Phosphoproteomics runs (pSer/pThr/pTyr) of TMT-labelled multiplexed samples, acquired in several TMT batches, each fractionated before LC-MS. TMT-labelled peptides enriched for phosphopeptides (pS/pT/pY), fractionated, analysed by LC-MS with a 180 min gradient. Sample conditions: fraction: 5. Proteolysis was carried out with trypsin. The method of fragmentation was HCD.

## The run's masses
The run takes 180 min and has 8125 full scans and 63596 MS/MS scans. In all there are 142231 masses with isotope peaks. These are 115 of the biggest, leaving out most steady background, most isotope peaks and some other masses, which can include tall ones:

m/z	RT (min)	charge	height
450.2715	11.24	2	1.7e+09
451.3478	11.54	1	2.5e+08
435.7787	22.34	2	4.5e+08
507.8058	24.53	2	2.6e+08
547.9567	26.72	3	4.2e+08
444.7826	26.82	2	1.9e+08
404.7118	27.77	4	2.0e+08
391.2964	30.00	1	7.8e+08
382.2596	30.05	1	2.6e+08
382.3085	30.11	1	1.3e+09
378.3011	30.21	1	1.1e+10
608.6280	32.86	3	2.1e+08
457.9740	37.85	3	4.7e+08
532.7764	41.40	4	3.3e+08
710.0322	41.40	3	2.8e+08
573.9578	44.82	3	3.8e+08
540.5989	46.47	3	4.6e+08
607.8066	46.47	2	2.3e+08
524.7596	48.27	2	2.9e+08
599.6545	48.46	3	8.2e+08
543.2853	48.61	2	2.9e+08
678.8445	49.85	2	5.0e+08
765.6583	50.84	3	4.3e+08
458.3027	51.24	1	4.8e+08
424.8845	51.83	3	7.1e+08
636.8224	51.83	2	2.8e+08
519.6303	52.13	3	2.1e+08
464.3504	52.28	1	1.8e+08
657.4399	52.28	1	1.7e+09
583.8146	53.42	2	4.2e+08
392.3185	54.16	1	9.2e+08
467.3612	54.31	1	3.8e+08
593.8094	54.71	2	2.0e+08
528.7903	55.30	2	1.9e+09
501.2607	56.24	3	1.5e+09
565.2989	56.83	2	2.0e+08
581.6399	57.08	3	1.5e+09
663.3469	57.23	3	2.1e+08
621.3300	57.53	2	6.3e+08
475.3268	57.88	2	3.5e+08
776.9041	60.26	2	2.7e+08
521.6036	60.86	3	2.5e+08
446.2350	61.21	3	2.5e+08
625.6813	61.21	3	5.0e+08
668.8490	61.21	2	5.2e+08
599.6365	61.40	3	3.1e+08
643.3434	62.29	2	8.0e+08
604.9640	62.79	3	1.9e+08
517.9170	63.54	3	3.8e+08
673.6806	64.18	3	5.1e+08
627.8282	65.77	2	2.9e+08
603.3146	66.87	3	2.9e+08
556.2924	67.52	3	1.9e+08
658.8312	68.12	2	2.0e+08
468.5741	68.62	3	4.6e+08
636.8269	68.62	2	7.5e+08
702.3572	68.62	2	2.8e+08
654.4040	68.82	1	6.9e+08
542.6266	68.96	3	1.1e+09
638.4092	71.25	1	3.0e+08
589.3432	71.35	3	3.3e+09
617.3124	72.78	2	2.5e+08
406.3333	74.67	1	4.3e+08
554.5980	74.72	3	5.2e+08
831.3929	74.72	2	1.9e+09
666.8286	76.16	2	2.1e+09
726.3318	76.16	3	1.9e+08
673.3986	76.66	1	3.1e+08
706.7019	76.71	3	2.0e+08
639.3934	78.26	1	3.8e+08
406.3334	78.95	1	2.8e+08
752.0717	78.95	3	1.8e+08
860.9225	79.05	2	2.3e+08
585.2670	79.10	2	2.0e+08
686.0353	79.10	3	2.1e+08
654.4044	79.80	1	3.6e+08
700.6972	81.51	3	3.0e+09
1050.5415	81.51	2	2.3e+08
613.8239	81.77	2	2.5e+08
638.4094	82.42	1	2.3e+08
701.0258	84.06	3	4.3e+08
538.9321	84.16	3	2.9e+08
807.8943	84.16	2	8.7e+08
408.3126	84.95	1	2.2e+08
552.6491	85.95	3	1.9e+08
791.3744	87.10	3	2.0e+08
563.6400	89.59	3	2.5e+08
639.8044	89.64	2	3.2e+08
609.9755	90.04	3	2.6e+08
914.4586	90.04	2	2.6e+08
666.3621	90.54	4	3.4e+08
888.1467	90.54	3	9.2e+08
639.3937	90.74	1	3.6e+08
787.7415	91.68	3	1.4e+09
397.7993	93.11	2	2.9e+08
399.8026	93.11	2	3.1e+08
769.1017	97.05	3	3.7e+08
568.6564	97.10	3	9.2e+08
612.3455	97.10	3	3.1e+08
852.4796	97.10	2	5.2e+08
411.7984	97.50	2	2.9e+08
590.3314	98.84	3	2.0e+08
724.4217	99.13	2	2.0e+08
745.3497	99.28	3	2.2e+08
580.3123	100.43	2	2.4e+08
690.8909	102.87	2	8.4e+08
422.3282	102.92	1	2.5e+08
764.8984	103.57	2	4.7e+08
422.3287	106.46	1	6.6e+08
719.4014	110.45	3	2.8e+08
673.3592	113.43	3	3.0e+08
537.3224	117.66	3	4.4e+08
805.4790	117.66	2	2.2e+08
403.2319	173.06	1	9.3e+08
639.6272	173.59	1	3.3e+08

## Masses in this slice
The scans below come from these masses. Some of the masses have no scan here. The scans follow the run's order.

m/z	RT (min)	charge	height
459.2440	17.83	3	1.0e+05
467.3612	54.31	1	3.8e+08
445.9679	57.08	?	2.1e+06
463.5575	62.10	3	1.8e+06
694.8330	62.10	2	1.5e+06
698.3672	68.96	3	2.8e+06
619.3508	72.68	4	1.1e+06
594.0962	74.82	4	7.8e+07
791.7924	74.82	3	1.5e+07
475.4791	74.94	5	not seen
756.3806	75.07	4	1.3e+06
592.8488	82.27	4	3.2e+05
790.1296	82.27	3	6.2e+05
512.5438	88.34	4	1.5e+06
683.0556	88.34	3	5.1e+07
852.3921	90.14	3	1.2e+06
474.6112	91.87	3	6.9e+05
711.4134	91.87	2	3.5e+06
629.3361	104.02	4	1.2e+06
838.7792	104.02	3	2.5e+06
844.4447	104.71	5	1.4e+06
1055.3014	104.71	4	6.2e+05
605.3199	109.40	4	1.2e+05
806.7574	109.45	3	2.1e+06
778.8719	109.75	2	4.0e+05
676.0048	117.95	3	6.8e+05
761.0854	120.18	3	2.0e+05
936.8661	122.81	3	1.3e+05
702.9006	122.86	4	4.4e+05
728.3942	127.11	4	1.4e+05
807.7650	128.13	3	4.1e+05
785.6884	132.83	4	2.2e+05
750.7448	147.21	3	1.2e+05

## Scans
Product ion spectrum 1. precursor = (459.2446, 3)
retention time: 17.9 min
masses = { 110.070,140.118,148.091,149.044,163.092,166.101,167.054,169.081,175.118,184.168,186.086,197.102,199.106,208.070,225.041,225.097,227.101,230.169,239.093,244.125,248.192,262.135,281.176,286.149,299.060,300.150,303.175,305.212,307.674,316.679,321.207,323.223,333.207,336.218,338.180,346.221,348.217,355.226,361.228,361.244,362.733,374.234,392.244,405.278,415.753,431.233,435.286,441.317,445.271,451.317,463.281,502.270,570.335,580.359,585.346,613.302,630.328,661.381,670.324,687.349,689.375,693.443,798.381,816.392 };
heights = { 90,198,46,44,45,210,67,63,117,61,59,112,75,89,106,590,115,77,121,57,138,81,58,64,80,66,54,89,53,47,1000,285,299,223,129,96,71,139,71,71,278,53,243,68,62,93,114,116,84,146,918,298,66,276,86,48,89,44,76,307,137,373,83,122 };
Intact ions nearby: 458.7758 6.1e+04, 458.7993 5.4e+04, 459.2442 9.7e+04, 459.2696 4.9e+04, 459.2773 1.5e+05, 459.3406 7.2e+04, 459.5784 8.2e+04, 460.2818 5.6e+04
Peak identities:
| m/z | ion |
|---|---|
| 463.281 | b2 |
| 687.349 | y6 |
| 502.270 | y4 |
| 392.244 | b1 |
| 689.375 | b4 |
| 816.392 | y7 |
| 175.118 | y1 |
| 435.286 | a2 |
| 431.233 | y3 |
| 630.328 | y5 |
| 305.212 | whole tag |
| 445.271 | b2-H2O |
| 798.381 | y7-H2O |
| 670.324 | y6-NH3 |
| 286.149 | y2-NH3 |
| 303.175 | y2 |
| 613.302 | y5-NH3 |
| 661.381 | a4 |
ID: [+304.2071]-SAPEGQAQQR, secure, 99%

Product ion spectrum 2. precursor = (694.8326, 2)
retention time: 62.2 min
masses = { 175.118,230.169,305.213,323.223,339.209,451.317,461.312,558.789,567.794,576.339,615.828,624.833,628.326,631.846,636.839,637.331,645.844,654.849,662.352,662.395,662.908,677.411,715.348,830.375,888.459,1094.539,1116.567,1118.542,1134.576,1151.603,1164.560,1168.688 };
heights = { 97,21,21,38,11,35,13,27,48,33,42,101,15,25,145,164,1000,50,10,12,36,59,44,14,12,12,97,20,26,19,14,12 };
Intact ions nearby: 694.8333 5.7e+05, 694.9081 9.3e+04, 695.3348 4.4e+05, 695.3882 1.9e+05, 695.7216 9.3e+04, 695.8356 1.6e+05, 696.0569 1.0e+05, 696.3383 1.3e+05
Peak identities:
| m/z | ion |
|---|---|
| 645.844 | precursor-H3PO4 2+ |
| 175.118 | y1 |
| 1116.567 | b7-H3PO4 |
| 715.348 | y6-H3PO4 |
| 576.339 | b2 |
| 558.789 | b7-H3PO4 2+ |
| 305.213 | whole tag |
| 830.375 | y7-H3PO4 |
| 461.312 | b1 |
| 888.459 | b5-H3PO4 |
ID: [+304.2071]-RDGWS[+79.9663]LDR, probable, 85%

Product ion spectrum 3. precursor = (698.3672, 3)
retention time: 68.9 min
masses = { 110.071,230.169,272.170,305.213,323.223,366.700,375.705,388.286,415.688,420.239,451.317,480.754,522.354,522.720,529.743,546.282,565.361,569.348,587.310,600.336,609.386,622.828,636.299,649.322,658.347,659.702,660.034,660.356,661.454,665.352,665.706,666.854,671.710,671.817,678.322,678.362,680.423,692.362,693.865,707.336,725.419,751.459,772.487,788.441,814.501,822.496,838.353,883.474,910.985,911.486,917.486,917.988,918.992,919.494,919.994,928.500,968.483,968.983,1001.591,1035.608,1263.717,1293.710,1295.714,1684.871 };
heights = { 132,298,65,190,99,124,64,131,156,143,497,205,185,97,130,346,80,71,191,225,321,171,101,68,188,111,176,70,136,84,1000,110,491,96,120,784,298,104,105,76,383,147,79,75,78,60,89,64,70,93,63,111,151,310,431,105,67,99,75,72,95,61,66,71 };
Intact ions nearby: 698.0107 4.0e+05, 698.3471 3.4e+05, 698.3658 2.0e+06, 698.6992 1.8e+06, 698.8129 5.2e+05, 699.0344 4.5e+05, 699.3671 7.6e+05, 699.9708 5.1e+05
Peak identities:
| m/z | ion |
|---|---|
| 665.706 | precursor-H3PO4 3+ |
| 451.317 | y1 |
| 609.386 | y3 |
| 680.423 | y4 |
| 480.754 | b6-H3PO4 2+ |
| 587.310 | b8-H3PO4 2+ |
| 305.213 | whole tag |
| 658.347 | b10-H3PO4 2+ |
| 522.354 | y2 |
| 622.828 | b9-H3PO4 2+ |
| 415.688 | b4 2+ |
| 751.459 | y5 |
| 529.743 | b6 2+ |
| 366.700 | b4-H3PO4 2+ |
| 693.865 | b11-H3PO4 2+ |
| 692.362 | precursor-H2O 3+ |
| 636.299 | b8 2+ |
| 671.817 | b9 2+ |
| 1263.717 | y10 |
| 707.336 | b10 2+ |
| 1035.608 | y8 |
| 822.496 | y6 |
ID: [+304.2071]-S[+79.9663]RSDIDVNAAASAK[+304.2071], uncertain, 55% / [+304.2071]-SRS[+79.9663]DIDVNAAASAK[+304.2071], uncertain, 40%
Same sequence; the site is what is uncertain.

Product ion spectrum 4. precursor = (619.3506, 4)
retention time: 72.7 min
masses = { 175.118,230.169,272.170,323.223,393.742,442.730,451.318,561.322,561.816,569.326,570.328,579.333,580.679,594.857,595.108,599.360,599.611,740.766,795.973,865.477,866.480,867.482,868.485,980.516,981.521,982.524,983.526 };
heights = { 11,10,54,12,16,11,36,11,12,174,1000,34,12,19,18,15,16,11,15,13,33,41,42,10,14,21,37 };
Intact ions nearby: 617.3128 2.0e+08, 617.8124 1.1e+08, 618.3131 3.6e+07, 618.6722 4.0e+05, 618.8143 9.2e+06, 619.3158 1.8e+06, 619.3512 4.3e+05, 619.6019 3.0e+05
Peak identities:
| m/z | ion |
|---|---|
| 451.318 | y1 |
| 594.857 | precursor-H3PO4 4+ |
| 595.108 | precursor-H3PO4 4+ M+1 |
| 393.742 | b4-H3PO4 2+ |
| 795.973 | y9 2+ |
| 981.521 | b5 |
| 442.730 | b4 2+ |
ID: [+304.2071]-LERT[+79.9663]PNGPNIDK[+304.2071]K[+304.2071], outside chance, 30%

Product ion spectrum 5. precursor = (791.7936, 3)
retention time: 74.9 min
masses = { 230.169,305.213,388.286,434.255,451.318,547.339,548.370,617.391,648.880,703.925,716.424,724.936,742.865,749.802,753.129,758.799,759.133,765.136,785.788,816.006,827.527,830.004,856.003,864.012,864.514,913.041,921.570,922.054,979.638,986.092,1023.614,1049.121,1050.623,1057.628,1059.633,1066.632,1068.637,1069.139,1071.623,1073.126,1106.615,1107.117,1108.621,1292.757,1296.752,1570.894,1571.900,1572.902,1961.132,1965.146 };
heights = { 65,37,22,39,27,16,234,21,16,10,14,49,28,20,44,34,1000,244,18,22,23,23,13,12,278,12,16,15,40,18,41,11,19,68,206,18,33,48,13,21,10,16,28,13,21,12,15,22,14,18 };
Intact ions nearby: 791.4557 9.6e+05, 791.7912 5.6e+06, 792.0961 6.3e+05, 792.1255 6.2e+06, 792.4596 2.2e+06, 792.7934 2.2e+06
Peak identities:
| m/z | ion |
|---|---|
| 759.133 | precursor-H3PO4 3+ |
| 864.514 | b10-H3PO4 2+ |
| 548.370 | y2 |
| 724.936 | b7 2+ |
| 979.638 | b3 |
| 434.255 | b1 |
| 305.213 | whole tag |
| 451.318 | y1 |
| 830.004 | b9 2+ |
| 827.527 | y5-H3PO4 |
| 1296.752 | y9-H3PO4 |
| 617.391 | y3-H3PO4 |
| 785.788 | precursor-H2O 3+ |
| 648.880 | y9-H3PO4 2+ |
| 547.339 | b2 |
| 921.570 | y11-H3PO4 2+ |
| 716.424 | b7-NH3 2+ |
| 1292.757 | b6 |
| 913.041 | b11-H3PO4 2+ |
ID: [+304.2071]-EIK[+304.2071]PSERPLS[+79.9663]PK[+304.2071], secure, 99%

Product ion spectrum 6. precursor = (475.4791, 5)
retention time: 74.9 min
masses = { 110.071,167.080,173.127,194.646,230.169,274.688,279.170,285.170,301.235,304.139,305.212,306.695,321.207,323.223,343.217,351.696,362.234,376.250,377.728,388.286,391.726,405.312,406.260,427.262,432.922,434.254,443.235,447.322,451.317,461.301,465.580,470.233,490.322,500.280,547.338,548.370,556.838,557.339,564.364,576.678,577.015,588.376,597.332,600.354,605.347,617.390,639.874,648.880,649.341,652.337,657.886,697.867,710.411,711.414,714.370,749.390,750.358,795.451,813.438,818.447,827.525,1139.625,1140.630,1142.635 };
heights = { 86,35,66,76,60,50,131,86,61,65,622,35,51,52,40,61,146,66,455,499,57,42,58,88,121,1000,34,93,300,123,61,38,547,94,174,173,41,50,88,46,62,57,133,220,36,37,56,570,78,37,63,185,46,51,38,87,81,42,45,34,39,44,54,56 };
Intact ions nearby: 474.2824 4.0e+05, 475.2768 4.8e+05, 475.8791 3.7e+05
Same neutral mass as scan 5, in a different charge state and at about the same time. The peaks in common include that scan's b1, b2, y1 and y2.
Peak identities:
| m/z | ion |
|---|---|
| 434.254 | b1 |
| 305.212 | whole tag |
| 648.880 | y9-H3PO4 2+ |
| 490.322 | b3 2+ |
| 451.317 | y1 |
| 600.354 | y8-H3PO4 2+ |
| 697.867 | y9 2+ |
| 547.338 | b2 |
| 548.370 | y2 |
| 649.341 | y8 2+ |
| 465.580 | y9 3+ |
| 406.260 | a1 |
| 557.339 | y7-H3PO4 2+ M+1 |
| 274.688 | y2 2+ |
| 556.838 | y7-H3PO4 2+ |
| 827.525 | y5-H3PO4 |
| 470.233 | int. PSER |
| 617.390 | y3-H3PO4 |
ID: [+304.2071]-EIK[+304.2071]PSERPLS[+79.9663]PK[+304.2071], probable, 85%

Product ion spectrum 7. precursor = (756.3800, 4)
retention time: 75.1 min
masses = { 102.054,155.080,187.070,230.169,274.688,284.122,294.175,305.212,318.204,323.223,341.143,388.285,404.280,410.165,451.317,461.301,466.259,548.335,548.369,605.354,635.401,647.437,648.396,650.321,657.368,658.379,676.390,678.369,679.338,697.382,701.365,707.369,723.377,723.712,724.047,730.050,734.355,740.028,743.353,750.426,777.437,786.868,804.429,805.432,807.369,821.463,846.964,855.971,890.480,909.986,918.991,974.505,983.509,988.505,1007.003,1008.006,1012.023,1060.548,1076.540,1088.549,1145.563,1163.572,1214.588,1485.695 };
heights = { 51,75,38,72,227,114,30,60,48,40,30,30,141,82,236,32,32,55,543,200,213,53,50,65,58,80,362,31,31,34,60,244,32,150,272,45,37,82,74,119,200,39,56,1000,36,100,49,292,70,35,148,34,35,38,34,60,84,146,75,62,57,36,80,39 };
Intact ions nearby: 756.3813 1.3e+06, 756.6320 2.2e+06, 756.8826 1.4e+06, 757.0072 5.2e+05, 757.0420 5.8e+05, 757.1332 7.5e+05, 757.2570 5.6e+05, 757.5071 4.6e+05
Peak identities:
| m/z | ion |
|---|---|
| 805.432 | b6 |
| 548.369 | y2 |
| 676.390 | b5 |
| 855.971 | y14 2+ |
| 451.317 | y1 |
| 274.688 | y2 2+ |
| 635.401 | y3 |
| 777.437 | a6 |
| 605.354 | b4 |
| 918.991 | y16-H3PO4 2+ |
| 1060.548 | y19-H3PO4 2+ |
| 404.280 | b1 |
| 750.426 | y4 |
| 284.122 | int. EPG |
| 821.463 | y5 |
| 1012.023 | y18-H3PO4 2+ |
| 740.028 | y19 3+ |
| 1214.588 | b11-H3PO4 |
| 658.379 | b5-H2O |
| 155.080 | int. PG |
| 890.480 | y15-H3PO4 2+ |
| 1088.549 | b9 |
| 305.212 | whole tag |
| 657.368 | y10 2+ |
| 1145.563 | b10 |
| 548.335 | b3 |
| 102.054 | immonium E |
| 648.396 | a5 |
| 846.964 | y14-H2O 2+ |
| 318.204 | y3 2+ |
| 187.070 | int. GE |
| 988.505 | b19-H3PO4 2+ |
| 983.509 | y17-H3PO4 2+ |
| 466.259 | y6-H2O 2+ |
| 461.301 | b2 |
| 341.143 | int. PGEG |
ID: [+304.2071]-VGSGAEPGEGS[+79.9663]PGSRPGPIQADSPK[+304.2071], probable, 95%

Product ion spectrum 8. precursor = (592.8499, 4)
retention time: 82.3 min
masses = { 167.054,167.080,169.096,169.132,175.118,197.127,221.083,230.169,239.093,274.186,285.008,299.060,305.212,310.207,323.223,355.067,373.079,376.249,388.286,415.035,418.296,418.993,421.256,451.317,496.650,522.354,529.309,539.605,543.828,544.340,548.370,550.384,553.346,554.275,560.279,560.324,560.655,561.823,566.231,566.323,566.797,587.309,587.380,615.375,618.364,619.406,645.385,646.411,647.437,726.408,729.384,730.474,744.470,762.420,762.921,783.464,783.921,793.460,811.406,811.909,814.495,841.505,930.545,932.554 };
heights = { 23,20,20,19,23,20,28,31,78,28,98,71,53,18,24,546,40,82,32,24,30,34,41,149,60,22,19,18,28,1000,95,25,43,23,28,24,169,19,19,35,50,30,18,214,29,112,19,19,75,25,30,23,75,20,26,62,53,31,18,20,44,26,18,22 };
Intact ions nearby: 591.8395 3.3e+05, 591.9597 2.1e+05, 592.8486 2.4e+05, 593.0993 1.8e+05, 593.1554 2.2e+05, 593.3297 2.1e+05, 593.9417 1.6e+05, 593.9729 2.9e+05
Peak identities:
| m/z | ion |
|---|---|
| 544.340 | b3 |
| 615.375 | b4 |
| 451.317 | y1 |
| 376.249 | b1 |
| 744.470 | y8-H3PO4 2+ |
| 647.437 | y3 |
| 783.464 | b6 |
| 305.212 | whole tag |
| 793.460 | y8 2+ |
| 550.384 | y2 |
| 730.474 | y4-H3PO4 |
| 169.096 | int. PA |
| 197.127 | int. PV |
| 169.132 | int. PV-CO |
| 529.309 | y8 3+ |
| 646.411 | y6-H3PO4 2+ |
| 587.380 | a4 |
ID: [+304.2071]-APAAPAPVEK[+304.2071]T[+79.9663]PVK[+304.2071], secure, 99%

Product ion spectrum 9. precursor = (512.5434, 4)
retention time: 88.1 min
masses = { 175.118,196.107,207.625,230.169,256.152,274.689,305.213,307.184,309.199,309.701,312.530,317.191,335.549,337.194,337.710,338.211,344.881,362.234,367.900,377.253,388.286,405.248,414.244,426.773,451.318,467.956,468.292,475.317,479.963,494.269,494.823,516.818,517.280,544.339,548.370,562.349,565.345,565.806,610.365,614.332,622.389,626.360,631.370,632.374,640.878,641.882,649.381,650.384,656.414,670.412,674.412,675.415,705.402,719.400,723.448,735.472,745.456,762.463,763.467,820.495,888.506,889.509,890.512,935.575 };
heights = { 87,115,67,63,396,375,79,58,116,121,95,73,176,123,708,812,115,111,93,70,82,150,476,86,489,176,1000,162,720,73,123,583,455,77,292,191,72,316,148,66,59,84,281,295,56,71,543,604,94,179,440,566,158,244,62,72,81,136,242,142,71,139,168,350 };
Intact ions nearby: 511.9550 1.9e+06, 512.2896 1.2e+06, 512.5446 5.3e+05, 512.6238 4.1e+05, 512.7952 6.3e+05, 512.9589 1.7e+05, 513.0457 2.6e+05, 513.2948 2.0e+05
Peak identities:
| m/z | ion |
|---|---|
| 468.292 | b3-H3PO4 2+ |
| 516.818 | b4-H3PO4 2+ |
| 414.244 | y4 |
| 517.280 | b3 2+ |
| 256.152 | y5 2+ |
| 935.575 | b3-H3PO4 |
| 565.806 | b4 2+ |
| 719.400 | b7 2+ |
| 670.412 | b7-H3PO4 2+ |
| 405.248 | int. PPPL |
| 610.365 | y6 |
| 820.495 | y8 |
| 175.118 | y1 |
| 426.773 | b2 2+ |
| 305.213 | whole tag |
| 494.269 | y5-NH3 |
| 317.191 | y3 |
| 565.345 | b5-H3PO4 2+ |
| 207.625 | y4 2+ |
| 614.332 | b5 2+ |
| 723.448 | y7 |
ID: [+304.2071]-K[+304.2071]DT[+79.9663]PPPLVPPAAR, secure, 99%

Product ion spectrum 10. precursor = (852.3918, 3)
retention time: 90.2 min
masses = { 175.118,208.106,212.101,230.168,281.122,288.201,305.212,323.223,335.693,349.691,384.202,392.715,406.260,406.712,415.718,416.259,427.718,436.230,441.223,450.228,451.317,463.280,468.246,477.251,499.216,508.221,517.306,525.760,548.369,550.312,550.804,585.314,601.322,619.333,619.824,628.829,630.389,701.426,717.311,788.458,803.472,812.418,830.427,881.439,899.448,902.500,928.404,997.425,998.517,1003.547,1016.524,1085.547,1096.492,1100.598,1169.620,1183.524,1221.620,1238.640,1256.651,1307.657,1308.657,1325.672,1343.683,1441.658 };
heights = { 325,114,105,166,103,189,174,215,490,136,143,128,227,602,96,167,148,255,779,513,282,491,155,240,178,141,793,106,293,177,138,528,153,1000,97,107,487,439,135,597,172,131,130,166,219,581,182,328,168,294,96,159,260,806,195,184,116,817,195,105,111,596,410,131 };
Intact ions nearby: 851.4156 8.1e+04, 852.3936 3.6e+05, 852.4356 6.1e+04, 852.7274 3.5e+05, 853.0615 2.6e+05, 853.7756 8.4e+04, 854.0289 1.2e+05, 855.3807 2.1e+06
Peak identities:
| m/z | ion |
|---|---|
| 619.333 | b4-H3PO4 |
| 1100.598 | y10 |
| 517.306 | y4 |
| 788.458 | y7 |
| 902.500 | y8 |
| 585.314 | y11-H3PO4 2+ |
| 463.280 | b2 |
| 630.389 | y5 |
| 701.426 | y6 |
| 1343.683 | y13-H3PO4 |
| 997.425 | b7-H2O |
| 175.118 | y1 |
| 1003.547 | y9 |
| 1096.492 | b8-H2O |
| 406.260 | b1 |
| 1256.651 | y12-H3PO4 |
| 1169.620 | y11-H3PO4 |
| 288.201 | y2 |
| 1183.524 | b9-H2O |
| 928.404 | b6 |
| 550.312 | b3 |
| 305.212 | whole tag |
| 416.259 | y3 |
| 550.804 | y10 2+ |
| 717.311 | b4 |
| 1441.658 | y13 |
| 830.427 | b6-H3PO4 |
| 628.829 | y12-H3PO4 2+ |
| 212.101 | int. PN |
| 1016.524 | b8-H3PO4 |
ID: [+304.2071]-TGSS[+79.9663]PNSVSSS[+79.9663]PTNSAITQLR, secure, 98%

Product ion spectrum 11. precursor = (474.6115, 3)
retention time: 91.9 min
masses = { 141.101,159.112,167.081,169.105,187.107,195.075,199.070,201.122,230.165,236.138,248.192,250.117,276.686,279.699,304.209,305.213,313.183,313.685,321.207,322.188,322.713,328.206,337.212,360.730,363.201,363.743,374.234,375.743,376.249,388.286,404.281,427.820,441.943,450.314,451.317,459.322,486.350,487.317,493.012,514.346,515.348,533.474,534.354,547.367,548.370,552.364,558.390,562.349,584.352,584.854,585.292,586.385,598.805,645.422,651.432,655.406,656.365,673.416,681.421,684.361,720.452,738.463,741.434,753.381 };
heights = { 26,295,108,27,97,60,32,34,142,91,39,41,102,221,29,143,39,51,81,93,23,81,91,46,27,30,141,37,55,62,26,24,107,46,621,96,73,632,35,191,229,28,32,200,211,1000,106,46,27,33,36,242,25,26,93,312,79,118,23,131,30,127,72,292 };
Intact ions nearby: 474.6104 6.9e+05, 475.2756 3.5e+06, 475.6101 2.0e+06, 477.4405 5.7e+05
Peak identities:
| m/z | ion |
|---|---|
| 552.364 | y2 |
| 487.317 | b2-H3PO4 |
| 451.317 | y1 |
| 159.112 | int. VS-CO |
| 753.381 | b4-H2O |
| 586.385 | b3-H3PO4 |
| 305.213 | whole tag |
| 684.361 | b3 |
| 738.463 | y4 |
| 673.416 | b4-H3PO4 |
| 276.686 | y2 2+ |
| 187.107 | int. VS |
| 651.432 | y3 |
| 656.365 | a3 |
| 360.730 | y4-H2O 2+ |
| 585.292 | b2 |
| 201.122 | int. VT |
| 534.354 | y2-H2O |
| 720.452 | y4-H2O |
ID: [+304.2071]-S[+79.9663]LVSVTK[+304.2071], secure, 99%

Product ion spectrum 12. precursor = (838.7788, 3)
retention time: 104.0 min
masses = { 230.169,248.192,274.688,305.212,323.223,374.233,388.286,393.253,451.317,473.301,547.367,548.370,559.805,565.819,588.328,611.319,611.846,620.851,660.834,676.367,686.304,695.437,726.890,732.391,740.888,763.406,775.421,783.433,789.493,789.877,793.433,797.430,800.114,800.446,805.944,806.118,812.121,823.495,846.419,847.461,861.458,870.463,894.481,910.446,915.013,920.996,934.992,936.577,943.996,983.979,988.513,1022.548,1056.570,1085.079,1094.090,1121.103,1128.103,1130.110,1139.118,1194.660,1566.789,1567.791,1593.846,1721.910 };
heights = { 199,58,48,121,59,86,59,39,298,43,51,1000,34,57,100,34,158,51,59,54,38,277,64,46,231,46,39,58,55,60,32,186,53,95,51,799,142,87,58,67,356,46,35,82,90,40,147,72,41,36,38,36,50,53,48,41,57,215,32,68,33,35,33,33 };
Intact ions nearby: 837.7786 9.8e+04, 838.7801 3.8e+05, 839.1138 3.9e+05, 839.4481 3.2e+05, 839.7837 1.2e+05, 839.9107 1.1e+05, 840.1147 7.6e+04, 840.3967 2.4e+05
Peak identities:
| m/z | ion |
|---|---|
| 548.370 | y2 |
| 806.118 | precursor-H3PO4 3+ |
| 861.458 | b10-H3PO4 2+ |
| 451.317 | y1 |
| 695.437 | y3 |
| 740.888 | b8-H3PO4 2+ |
| 797.430 | b9-H3PO4 2+ |
| 611.846 | b6-H3PO4 2+ |
| 934.992 | b11-H3PO4 2+ |
| 305.212 | whole tag |
| 588.328 | b3-H3PO4 |
| 915.013 | y10 2+ |
| 823.495 | y4 |
| 910.446 | b10 2+ |
| 936.577 | y5 |
| 1194.660 | y7 |
| 789.877 | b8 2+ |
| 660.834 | b6 2+ |
| 846.419 | b9 2+ |
| 676.367 | b7-H3PO4 2+ |
| 274.688 | y2 2+ |
| 473.301 | b2-H3PO4 |
| 686.304 | b3 |
| 983.979 | b11 2+ |
| 559.805 | b4 2+ |
| 1593.846 | b9-H3PO4 |
| 1721.910 | b10-H3PO4 |
ID: [+304.2071]-S[+79.9663]VDK[+304.2071]SDEELQFPK[+304.2071], secure, 99%

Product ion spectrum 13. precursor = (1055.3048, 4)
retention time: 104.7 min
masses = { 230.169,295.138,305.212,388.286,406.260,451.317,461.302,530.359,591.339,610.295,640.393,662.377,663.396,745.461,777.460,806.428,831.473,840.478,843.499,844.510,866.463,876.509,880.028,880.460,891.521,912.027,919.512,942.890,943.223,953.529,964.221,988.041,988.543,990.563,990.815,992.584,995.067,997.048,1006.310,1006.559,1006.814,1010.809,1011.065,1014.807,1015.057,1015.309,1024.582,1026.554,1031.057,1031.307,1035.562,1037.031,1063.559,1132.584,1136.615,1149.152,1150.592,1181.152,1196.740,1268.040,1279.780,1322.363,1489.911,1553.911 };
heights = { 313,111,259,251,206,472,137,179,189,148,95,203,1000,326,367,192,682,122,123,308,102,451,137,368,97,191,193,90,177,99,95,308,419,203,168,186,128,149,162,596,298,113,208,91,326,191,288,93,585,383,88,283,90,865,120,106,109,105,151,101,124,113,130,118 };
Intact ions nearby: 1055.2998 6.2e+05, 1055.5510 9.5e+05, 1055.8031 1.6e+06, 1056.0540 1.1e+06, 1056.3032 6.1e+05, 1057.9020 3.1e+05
Peak identities:
| m/z | ion |
|---|---|
| 663.396 | y3 |
| 1132.584 | b10-H3PO4 |
| 831.473 | b12-H3PO4 2+ |
| 451.317 | y1 |
| 876.509 | y10 2+ |
| 880.460 | b12 2+ |
| 777.460 | y8 2+ |
| 745.461 | y8-CH4SO 2+ |
| 844.510 | y10-CH4SO 2+ |
| 1024.582 | y13 2+ |
| 1037.031 | b15-H3PO4 2+ |
| 305.212 | whole tag |
| 406.260 | b1 |
| 662.377 | b4 |
| 919.512 | b7 |
| 806.428 | b6 |
| 912.027 | y11 2+ |
| 591.339 | b3 |
| 992.584 | y13-CH4SO 2+ |
| 530.359 | int. PK[+304.2071] |
| 1196.740 | y5 |
| 880.028 | y11-CH4SO 2+ |
| 1489.911 | y8-CH4SO |
| 1279.780 | y6-CH4SO |
| 1553.911 | y8 |
| 1181.152 | y16-H3PO4 2+ |
| 953.529 | b14-H3PO4 2+ |
| 891.521 | a7 |
| 1063.559 | b9 |
| 1035.562 | a9 |
ID: [+304.2071]-TGQAGSLSGS[+79.9663]PK[+304.2071]PFS[+79.9663]PQAPTPIM[+15.9949]TK[+304.2071]PDK[+304.2071], probable, 90%

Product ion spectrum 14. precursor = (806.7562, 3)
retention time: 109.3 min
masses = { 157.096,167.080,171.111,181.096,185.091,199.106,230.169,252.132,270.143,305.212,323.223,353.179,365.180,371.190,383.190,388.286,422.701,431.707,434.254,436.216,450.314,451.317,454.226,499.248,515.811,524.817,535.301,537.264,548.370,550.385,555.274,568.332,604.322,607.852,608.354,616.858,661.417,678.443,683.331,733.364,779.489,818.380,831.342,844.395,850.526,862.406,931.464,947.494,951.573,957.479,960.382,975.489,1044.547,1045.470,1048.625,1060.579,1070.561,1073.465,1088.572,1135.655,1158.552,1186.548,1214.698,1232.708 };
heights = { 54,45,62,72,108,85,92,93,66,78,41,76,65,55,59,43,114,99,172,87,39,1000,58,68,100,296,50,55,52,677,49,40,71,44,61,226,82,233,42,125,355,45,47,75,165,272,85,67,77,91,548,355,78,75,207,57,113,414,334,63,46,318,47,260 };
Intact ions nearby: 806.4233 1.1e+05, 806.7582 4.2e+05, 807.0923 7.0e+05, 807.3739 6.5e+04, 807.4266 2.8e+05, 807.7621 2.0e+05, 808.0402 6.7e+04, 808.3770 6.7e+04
Peak identities:
| m/z | ion |
|---|---|
| 451.317 | y1 |
| 550.385 | y2 |
| 960.382 | b5 |
| 1073.465 | b6 |
| 779.489 | y4 |
| 975.489 | b6-H3PO4 |
| 1088.572 | b7-H3PO4 |
| 1186.548 | b7 |
| 524.817 | y7 2+ |
| 862.406 | b5-H3PO4 |
| 1232.708 | y9 |
| 678.443 | y3 |
| 616.858 | y9 2+ |
| 1048.625 | y7 |
| 434.254 | b1 |
| 850.526 | y5 |
| 733.364 | b4-H3PO4 |
| 185.091 | int. PS |
| 515.811 | y7-H2O 2+ |
| 252.132 | int. PTA-H2O |
| 199.106 | int. PT |
| 661.417 | y3-NH3 |
| 305.212 | whole tag |
| 951.573 | y6 |
| 1045.470 | a6 |
| 181.096 | int. PT-H2O |
| 604.322 | b3-H3PO4 |
| 499.248 | int. PTATQ |
| 270.143 | int. PTA |
| 1135.655 | y8 |
| 171.111 | int. PT-CO |
| 608.354 | y9-H2O 2+ M+1 |
| 383.190 | int. PSPT |
| 454.226 | int. PSPTA |
| 371.190 | int. PTAT |
| 157.096 | int. PS-CO |
| 535.301 | b2 |
| 555.274 | int. PSPTAT |
| 1214.698 | y9-H2O |
| 831.342 | b4 |
| 1158.552 | a7 |
| 167.080 | int. PS-H2O |
| 607.852 | y9-H2O 2+ |
| 568.332 | y8 2+ |
ID: [+304.2071]-ETS[+79.9663]EELLPSPTATQVK[+304.2071], probable, 95%

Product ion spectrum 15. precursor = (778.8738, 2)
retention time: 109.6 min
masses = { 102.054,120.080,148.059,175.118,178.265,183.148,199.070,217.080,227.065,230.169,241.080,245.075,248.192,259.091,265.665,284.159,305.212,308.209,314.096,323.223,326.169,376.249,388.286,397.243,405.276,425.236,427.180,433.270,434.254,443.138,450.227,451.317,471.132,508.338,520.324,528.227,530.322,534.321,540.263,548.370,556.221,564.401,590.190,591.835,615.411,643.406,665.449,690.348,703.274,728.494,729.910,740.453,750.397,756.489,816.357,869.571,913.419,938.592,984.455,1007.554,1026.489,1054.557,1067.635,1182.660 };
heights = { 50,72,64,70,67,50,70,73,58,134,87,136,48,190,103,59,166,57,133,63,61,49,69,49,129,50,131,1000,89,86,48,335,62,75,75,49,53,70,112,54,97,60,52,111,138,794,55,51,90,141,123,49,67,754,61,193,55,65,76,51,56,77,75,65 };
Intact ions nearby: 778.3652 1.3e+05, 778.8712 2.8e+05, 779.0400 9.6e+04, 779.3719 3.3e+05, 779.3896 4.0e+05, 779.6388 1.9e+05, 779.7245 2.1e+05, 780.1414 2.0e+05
Peak identities:
| m/z | ion |
|---|---|
| 433.270 | b1 |
| 643.406 | b3 |
| 756.489 | b4 |
| 869.571 | b5 |
| 259.091 | y2-H2O |
| 305.212 | whole tag |
| 728.494 | a4 |
| 615.411 | a3 |
| 245.075 | int. ED |
| 405.276 | a1 |
| 703.274 | y6-H3PO4 |
| 1067.635 | b7-H3PO4 |
| 217.080 | int. ED-CO |
| 1182.660 | b8-H3PO4 |
| 938.592 | b6-H3PO4 |
| 148.059 | y1 |
| 816.357 | y7-H3PO4 |
| 227.065 | int. ED-H2O |
| 1026.489 | y9-H3PO4 |
| 530.322 | b2 |
| 590.190 | y5-H3PO4 |
| 102.054 | immonium E |
ID: [+304.2071]-QPLLLS[+79.9663]EDEE, secure, 99%

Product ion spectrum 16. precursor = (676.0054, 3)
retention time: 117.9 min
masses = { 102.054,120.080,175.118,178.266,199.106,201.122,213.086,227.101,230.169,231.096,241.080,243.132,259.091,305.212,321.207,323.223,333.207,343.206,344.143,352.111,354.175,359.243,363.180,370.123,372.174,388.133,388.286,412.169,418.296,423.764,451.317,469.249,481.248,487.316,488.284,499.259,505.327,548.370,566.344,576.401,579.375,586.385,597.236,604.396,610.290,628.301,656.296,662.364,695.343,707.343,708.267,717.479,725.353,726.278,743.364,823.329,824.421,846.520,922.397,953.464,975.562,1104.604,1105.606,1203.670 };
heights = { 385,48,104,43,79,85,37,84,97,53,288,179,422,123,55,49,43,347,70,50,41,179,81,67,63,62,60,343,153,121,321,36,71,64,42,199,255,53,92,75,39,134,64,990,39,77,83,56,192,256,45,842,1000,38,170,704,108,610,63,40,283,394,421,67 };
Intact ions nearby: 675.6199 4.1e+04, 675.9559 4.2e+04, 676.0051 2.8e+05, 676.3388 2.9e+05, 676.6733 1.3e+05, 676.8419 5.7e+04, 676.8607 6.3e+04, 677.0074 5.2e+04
Peak identities:
| m/z | ion |
|---|---|
| 725.353 | y7-H3PO4 |
| 604.396 | b3 |
| 717.479 | b4 |
| 823.329 | y7 |
| 846.520 | b5 |
| 259.091 | int. EE |
| 1105.606 | b7 M+1 |
| 1104.604 | b7 |
| 102.054 | immonium E |
| 343.206 | y3 |
| 412.169 | y7 2+ |
| 241.080 | int. EE-H2O |
| 975.562 | b6 |
| 505.327 | b2 |
| 499.259 | y5-H3PO4 |
| 243.132 | int. LE |
| 418.296 | b1 |
| 586.385 | b3-H2O |
| 305.212 | whole tag |
| 824.421 | y8-H3PO4 |
| 175.118 | y1 |
| 227.101 | int. PE |
| 363.180 | y7-H3PO4 2+ |
| 199.106 | int. PE-CO |
| 628.301 | y6-H3PO4 |
| 576.401 | a3 |
| 370.123 | int. EEE-H2O |
| 1203.670 | b8 |
| 597.236 | y5 |
| 487.316 | b2-H2O |
| 372.174 | int. LEE |
| 922.397 | y8 |
| 388.133 | int. EEE |
| 231.096 | int. EE-CO |
| 708.267 | y6-H2O |
| 953.464 | y9-H3PO4 |
| 726.278 | y6 |
ID: [+304.2071]-LSVLEEEVPESS[+79.9663]PAR, probable, 90% / [+304.2071]-LSVLEEEVPES[+79.9663]SPAR, outside chance, 5%
Same sequence; the site is what is uncertain.

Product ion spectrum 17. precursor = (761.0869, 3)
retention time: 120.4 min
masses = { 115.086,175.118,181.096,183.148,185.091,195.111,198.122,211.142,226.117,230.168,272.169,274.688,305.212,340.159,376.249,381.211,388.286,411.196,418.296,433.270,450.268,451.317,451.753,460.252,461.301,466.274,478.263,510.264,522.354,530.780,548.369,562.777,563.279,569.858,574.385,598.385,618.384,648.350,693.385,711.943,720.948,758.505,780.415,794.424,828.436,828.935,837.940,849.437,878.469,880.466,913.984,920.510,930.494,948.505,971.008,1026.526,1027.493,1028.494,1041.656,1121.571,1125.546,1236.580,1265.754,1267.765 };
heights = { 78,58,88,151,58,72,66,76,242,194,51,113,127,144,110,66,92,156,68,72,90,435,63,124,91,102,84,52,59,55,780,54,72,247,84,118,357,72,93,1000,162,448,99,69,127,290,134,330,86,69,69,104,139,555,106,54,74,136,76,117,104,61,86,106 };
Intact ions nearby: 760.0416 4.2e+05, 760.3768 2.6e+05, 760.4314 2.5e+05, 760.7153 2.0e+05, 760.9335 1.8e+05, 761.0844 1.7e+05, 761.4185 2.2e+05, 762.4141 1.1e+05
Peak identities:
| m/z | ion |
|---|---|
| 548.369 | y2 |
| 948.505 | b7-H3PO4 |
| 758.505 | y4 |
| 451.317 | y1 |
| 618.384 | y9 2+ |
| 849.437 | b6-H3PO4 |
| 569.858 | y8 2+ |
| 183.148 | int. PL-CO |
| 305.212 | whole tag |
| 274.688 | y2 2+ |
| 376.249 | b1 |
| 780.415 | b5 |
| 693.385 | b4 |
| 478.263 | int. PPPSV |
| 211.142 | int. PL |
| 1041.656 | y7 |
| 195.111 | int. PP |
| 433.270 | b2 |
| 381.211 | int. PPSV |
| 185.091 | int. PS |
ID: [+304.2071]-AGPYSS[+79.9663]VPPPSVPLPK[+304.2071], probable, 90% / [+304.2071]-AGPYS[+79.9663]SVPPPSVPLPK[+304.2071], outside chance, 5%
Same sequence; the site is what is uncertain.

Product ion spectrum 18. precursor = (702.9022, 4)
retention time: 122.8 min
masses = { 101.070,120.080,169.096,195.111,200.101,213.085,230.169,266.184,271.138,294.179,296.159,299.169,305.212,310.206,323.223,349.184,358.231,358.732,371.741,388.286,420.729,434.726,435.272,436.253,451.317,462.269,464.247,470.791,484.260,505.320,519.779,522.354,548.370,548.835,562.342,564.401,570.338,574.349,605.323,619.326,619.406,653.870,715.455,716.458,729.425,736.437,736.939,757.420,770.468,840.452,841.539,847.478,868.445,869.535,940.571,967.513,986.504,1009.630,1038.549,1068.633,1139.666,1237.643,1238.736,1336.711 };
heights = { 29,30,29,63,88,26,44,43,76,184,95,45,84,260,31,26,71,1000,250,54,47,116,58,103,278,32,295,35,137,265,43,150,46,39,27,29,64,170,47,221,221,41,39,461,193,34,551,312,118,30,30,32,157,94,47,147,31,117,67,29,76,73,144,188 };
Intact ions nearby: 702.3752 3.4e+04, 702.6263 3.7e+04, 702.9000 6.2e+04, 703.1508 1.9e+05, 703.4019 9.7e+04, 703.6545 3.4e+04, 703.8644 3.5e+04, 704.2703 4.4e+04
Peak identities:
| m/z | ion |
|---|---|
| 358.732 | y4 2+ |
| 736.939 | y12 2+ |
| 716.458 | y4 |
| 464.247 | int. PPTPA |
| 451.317 | y1 |
| 505.320 | y7 2+ |
| 310.206 | y3 2+ |
| 619.406 | y3 |
| 1336.711 | b10 |
| 294.179 | int. VPP |
| 574.349 | b3-H3PO4 |
| 868.445 | b5 |
| 522.354 | y2 |
| 967.513 | b6 |
| 1238.736 | b10-H3PO4 |
| 770.468 | b5-H3PO4 |
| 1009.630 | y7 |
| 296.159 | int. PPT |
| 869.535 | b6-H3PO4 |
| 200.101 | int. AQ |
| 305.212 | whole tag |
| 271.138 | int. AQA |
| 1139.666 | b9-H3PO4 |
| 1237.643 | b9 |
| 1038.549 | b7 |
| 195.111 | int. PP |
| 940.571 | b7-H3PO4 |
| 299.169 | int. VAQ |
| 462.269 | int. PAPPV |
| 840.452 | a5 |
| 169.096 | int. PA |
| 101.070 | immonium Q |
| 1068.633 | b8-H3PO4 |
ID: [+304.2071]-TVS[+79.9663]PVVAQAVPPTPAPPVPPAK[+304.2071], probable, 90%

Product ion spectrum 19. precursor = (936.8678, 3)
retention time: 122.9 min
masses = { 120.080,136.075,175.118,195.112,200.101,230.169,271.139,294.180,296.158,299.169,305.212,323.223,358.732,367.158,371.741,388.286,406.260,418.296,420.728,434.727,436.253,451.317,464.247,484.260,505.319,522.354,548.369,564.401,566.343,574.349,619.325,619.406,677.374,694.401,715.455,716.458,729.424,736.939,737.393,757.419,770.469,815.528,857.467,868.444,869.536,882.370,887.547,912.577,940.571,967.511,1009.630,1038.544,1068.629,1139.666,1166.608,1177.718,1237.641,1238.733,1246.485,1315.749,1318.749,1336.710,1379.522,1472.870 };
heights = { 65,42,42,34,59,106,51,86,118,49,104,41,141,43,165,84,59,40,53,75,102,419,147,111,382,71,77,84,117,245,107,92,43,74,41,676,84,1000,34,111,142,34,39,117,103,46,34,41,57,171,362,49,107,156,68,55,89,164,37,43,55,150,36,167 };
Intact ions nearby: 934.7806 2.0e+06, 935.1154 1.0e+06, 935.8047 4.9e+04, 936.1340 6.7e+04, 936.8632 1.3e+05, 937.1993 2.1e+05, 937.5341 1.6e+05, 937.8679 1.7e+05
Same neutral mass as scan 18, at another charge and at about the same time. The peaks in common include scan 18's y1, y2, y3, y4, y4 2+, y7, y7 2+ and y12 2+.
Peak identities:
| m/z | ion |
|---|---|
| 736.939 | y12 2+ |
| 716.458 | y4 |
| 451.317 | y1 |
| 505.319 | y7 2+ |
| 1009.630 | y7 |
| 574.349 | b3-H3PO4 |
| 967.511 | b6 |
| 1472.870 | y12 |
| 1238.733 | b10-H3PO4 |
| 1139.666 | b9-H3PO4 |
| 1336.710 | b10 |
| 464.247 | int. PPTPA |
| 770.469 | b5-H3PO4 |
| 358.732 | y4 2+ |
| 296.158 | int. PPT |
| 868.444 | b5 |
| 1068.629 | b8-H3PO4 |
| 305.212 | whole tag |
| 869.536 | b6-H3PO4 |
| 619.406 | y3 |
| 1237.641 | b9 |
| 294.180 | int. VPP |
| 522.354 | y2 |
| 1166.608 | b8 |
| 200.101 | int. AQ |
| 406.260 | b1 |
| 940.571 | b7-H3PO4 |
| 1177.718 | y9 |
| 271.139 | int. AQA |
| 1038.544 | b7 |
| 299.169 | int. VAQ |
| 912.577 | y6 |
| 815.528 | y5 |
| 195.112 | int. PP |
ID: [+304.2071]-TVS[+79.9663]PVVAQAVPPTPAPPVPPAK[+304.2071], probable, 90%

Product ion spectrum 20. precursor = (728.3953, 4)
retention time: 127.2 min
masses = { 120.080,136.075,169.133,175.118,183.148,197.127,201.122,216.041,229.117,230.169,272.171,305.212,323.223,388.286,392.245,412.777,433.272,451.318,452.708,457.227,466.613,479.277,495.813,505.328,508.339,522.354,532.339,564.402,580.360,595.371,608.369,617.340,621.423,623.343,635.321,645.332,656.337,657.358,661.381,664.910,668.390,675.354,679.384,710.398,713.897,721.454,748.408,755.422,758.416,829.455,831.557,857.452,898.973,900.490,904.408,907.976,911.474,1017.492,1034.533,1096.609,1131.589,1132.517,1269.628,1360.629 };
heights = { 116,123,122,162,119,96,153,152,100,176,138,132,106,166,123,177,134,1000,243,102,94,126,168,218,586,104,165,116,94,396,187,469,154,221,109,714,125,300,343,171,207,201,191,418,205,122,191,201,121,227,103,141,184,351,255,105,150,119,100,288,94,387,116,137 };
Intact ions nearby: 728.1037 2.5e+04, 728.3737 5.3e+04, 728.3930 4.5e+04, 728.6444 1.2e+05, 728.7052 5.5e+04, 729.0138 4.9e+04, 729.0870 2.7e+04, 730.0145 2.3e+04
Peak identities:
| m/z | ion |
|---|---|
| 645.332 | y5 |
| 900.490 | y8 |
| 657.358 | b6 2+ |
| 1096.609 | y10 |
| 829.455 | y7 |
| 713.897 | b7 2+ |
| 748.408 | b8-H2O 2+ |
| 608.369 | b6-H3PO4 2+ |
| 898.973 | b11-H2O 2+ |
| 412.777 | b2 2+ |
| 664.910 | b7-H3PO4 2+ |
| 495.813 | b4-H3PO4 2+ |
| 175.118 | y1 |
| 857.452 | b10 2+ |
| 272.171 | y2 |
| 305.212 | whole tag |
| 392.245 | b1 |
| 758.416 | y6 |
| 120.080 | immonium F |
| 907.976 | b11 2+ |
ID: [+304.2071]-SK[+304.2071]PS[+79.9663]PQLSAETPVAALPEFPR, secure, 98%

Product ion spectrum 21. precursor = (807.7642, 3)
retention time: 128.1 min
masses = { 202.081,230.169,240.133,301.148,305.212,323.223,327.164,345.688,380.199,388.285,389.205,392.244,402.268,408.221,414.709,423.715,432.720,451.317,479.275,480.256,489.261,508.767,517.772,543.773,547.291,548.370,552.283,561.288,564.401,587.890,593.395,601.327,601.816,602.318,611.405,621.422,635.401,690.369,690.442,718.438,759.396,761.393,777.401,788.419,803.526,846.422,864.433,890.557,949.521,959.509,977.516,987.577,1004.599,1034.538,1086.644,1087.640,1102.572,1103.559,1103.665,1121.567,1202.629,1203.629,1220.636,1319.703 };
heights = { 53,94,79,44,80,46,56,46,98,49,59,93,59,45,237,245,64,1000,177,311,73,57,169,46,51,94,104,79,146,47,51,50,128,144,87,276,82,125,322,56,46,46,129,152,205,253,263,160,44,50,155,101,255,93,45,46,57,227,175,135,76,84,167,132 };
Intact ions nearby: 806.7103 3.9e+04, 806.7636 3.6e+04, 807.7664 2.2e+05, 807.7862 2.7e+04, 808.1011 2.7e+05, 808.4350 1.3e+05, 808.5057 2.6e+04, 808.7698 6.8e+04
Peak identities:
| m/z | ion |
|---|---|
| 451.317 | y1 |
| 690.442 | y4-H3PO4 |
| 621.422 | y3 |
| 864.433 | b6 |
| 1004.599 | y7-H3PO4 |
| 846.422 | b6-H2O |
| 1103.559 | b9-H2O |
| 803.526 | y5-H3PO4 |
| 479.275 | b2 |
| 1103.665 | y8-H3PO4 |
| 1220.636 | b10 |
| 890.557 | y6-H3PO4 |
| 977.516 | b7 |
| 788.419 | y4 |
| 564.401 | y2 |
| 1121.567 | b9 |
| 1319.703 | b11 |
| 777.401 | b5 |
| 690.369 | b4 |
| 1034.538 | b8 |
| 392.244 | b1 |
| 1203.629 | b10-H2O M+1 |
| 305.212 | whole tag |
| 1202.629 | b10-H2O |
| 402.268 | y5-H3PO4 2+ |
| 1102.572 | y7 |
| 202.081 | int. NS |
| 959.509 | b7-H2O |
| 601.327 | y8 2+ |
| 759.396 | b5-H2O |
| 949.521 | a7 |
| 301.148 | int. VNS |
ID: [+304.2071]-SSPNSSLGSVVNSLS[+79.9663]GLK[+304.2071], secure, 99%

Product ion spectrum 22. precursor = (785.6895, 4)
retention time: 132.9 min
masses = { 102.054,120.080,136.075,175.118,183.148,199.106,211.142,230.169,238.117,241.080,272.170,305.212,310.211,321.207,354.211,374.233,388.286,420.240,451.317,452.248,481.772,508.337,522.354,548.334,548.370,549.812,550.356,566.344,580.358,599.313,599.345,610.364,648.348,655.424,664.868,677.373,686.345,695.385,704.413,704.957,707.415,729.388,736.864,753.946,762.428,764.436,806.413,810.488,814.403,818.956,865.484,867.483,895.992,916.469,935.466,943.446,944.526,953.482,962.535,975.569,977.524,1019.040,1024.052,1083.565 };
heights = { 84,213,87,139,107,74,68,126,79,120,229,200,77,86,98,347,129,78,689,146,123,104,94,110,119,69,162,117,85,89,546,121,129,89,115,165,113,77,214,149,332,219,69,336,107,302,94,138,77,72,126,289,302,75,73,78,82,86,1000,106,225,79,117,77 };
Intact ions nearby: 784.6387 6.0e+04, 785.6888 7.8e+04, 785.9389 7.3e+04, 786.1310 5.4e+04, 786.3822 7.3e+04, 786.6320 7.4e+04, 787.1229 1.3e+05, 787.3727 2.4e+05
Peak identities:
| m/z | ion |
|---|---|
| 962.535 | y9 |
| 599.345 | b5 2+ |
| 753.946 | b8 2+ |
| 707.415 | y6 |
| 764.436 | y7 |
| 704.413 | b7 2+ |
| 305.212 | whole tag |
| 550.356 | b5-H3PO4 2+ |
| 704.957 | b8-H3PO4 2+ |
| 175.118 | y1 |
| 810.488 | b9 2+ |
| 865.484 | y8 |
| 481.772 | y9 2+ |
| 610.364 | y5 |
| 1024.052 | b13-H2O 2+ |
| 354.211 | y6 2+ |
| 655.424 | b7-H3PO4 2+ |
| 944.526 | y9-H2O |
| 310.211 | int. VPI |
| 549.812 | b4 2+ |
ID: [+304.2071]-S[+79.9663]PPK[+304.2071]VPIVIQDDSLPTGPPPQIR, secure, 98%

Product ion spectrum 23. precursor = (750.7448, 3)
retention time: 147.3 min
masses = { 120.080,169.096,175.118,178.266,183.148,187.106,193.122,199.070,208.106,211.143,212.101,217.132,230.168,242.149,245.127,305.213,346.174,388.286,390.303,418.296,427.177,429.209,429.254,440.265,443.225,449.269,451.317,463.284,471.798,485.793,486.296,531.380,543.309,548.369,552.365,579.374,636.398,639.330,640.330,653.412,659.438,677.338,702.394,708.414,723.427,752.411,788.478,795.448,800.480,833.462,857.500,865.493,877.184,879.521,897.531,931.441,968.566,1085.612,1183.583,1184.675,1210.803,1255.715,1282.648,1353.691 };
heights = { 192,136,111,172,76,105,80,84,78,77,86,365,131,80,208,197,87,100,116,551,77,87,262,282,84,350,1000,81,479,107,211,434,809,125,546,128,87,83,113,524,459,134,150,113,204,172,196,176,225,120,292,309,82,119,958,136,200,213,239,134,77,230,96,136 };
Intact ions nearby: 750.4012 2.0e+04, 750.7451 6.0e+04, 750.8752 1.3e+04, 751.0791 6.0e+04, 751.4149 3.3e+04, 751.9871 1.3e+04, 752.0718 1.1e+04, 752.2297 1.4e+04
Peak identities:
| m/z | ion |
|---|---|
| 451.317 | y1 |
| 897.531 | y5 |
| 418.296 | b1 |
| 552.365 | y2 |
| 653.412 | y3 |
| 659.438 | b3 |
| 531.380 | b2 |
| 217.132 | int. PF-CO |
| 449.269 | y5 2+ |
| 857.500 | b5-H3PO4 |
| 440.265 | y5-H2O 2+ |
| 1183.583 | b7 |
| 1255.715 | b9-H3PO4 |
| 800.480 | y4 |
| 1085.612 | b7-H3PO4 |
| 245.127 | int. PF |
| 968.566 | y6 |
| 305.213 | whole tag |
| 788.478 | b4 |
| 120.080 | immonium F |
| 169.096 | int. AP |
| 1353.691 | b9 |
| 1184.675 | b8-H3PO4 |
| 879.521 | y5-H2O |
| 390.303 | a1 |
| 1282.648 | b8 |
| 346.174 | int. PFT |
| 242.149 | int. LQ |
ID: [+304.2071]-ILQES[+79.9663]IDVAPFTTK[+304.2071], secure, 99%

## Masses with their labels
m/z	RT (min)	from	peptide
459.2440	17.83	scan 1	[+304.2071]-SAPEGQAQQR
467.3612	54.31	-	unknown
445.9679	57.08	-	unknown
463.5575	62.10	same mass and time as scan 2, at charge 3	[+304.2071]-RDGWS[+79.9663]LDR
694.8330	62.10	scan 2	[+304.2071]-RDGWS[+79.9663]LDR
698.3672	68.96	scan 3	[+304.2071]-S[+79.9663]RSDIDVNAAASAK[+304.2071] (site uncertain)
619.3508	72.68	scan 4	[+304.2071]-LERT[+79.9663]PNGPNIDK[+304.2071]K[+304.2071] (only a guess)
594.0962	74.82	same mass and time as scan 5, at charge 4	[+304.2071]-EIK[+304.2071]PSERPLS[+79.9663]PK[+304.2071]
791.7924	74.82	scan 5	[+304.2071]-EIK[+304.2071]PSERPLS[+79.9663]PK[+304.2071]
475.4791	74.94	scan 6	[+304.2071]-EIK[+304.2071]PSERPLS[+79.9663]PK[+304.2071]
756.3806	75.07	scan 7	[+304.2071]-VGSGAEPGEGS[+79.9663]PGSRPGPIQADSPK[+304.2071]
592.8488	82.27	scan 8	[+304.2071]-APAAPAPVEK[+304.2071]T[+79.9663]PVK[+304.2071]
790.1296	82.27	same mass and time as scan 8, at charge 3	[+304.2071]-APAAPAPVEK[+304.2071]T[+79.9663]PVK[+304.2071]
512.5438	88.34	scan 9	[+304.2071]-K[+304.2071]DT[+79.9663]PPPLVPPAAR
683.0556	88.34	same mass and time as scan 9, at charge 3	[+304.2071]-K[+304.2071]DT[+79.9663]PPPLVPPAAR
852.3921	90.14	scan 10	[+304.2071]-TGSS[+79.9663]PNSVSSS[+79.9663]PTNSAITQLR
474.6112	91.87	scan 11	[+304.2071]-S[+79.9663]LVSVTK[+304.2071]
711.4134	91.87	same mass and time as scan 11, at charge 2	[+304.2071]-S[+79.9663]LVSVTK[+304.2071]
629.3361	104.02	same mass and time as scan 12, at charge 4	[+304.2071]-S[+79.9663]VDK[+304.2071]SDEELQFPK[+304.2071]
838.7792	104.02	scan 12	[+304.2071]-S[+79.9663]VDK[+304.2071]SDEELQFPK[+304.2071]
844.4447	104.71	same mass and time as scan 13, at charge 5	[+304.2071]-TGQAGSLSGS[+79.9663]PK[+304.2071]PFS[+79.9663]PQAPTPIM[+15.9949]TK[+304.2071]PDK[+304.2071]
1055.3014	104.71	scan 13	[+304.2071]-TGQAGSLSGS[+79.9663]PK[+304.2071]PFS[+79.9663]PQAPTPIM[+15.9949]TK[+304.2071]PDK[+304.2071]
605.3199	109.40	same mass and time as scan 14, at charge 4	[+304.2071]-ETS[+79.9663]EELLPSPTATQVK[+304.2071]
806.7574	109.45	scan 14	[+304.2071]-ETS[+79.9663]EELLPSPTATQVK[+304.2071]
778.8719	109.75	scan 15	[+304.2071]-QPLLLS[+79.9663]EDEE
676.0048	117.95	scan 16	[+304.2071]-LSVLEEEVPESS[+79.9663]PAR (site uncertain)
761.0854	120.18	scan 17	[+304.2071]-AGPYSS[+79.9663]VPPPSVPLPK[+304.2071] (site uncertain)
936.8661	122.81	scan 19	[+304.2071]-TVS[+79.9663]PVVAQAVPPTPAPPVPPAK[+304.2071]
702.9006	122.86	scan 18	[+304.2071]-TVS[+79.9663]PVVAQAVPPTPAPPVPPAK[+304.2071]
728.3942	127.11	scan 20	[+304.2071]-SK[+304.2071]PS[+79.9663]PQLSAETPVAALPEFPR
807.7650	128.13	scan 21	[+304.2071]-SSPNSSLGSVVNSLS[+79.9663]GLK[+304.2071]
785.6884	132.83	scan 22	[+304.2071]-S[+79.9663]PPK[+304.2071]VPIVIQDDSLPTGPPPQIR
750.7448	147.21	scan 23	[+304.2071]-ILQES[+79.9663]IDVAPFTTK[+304.2071]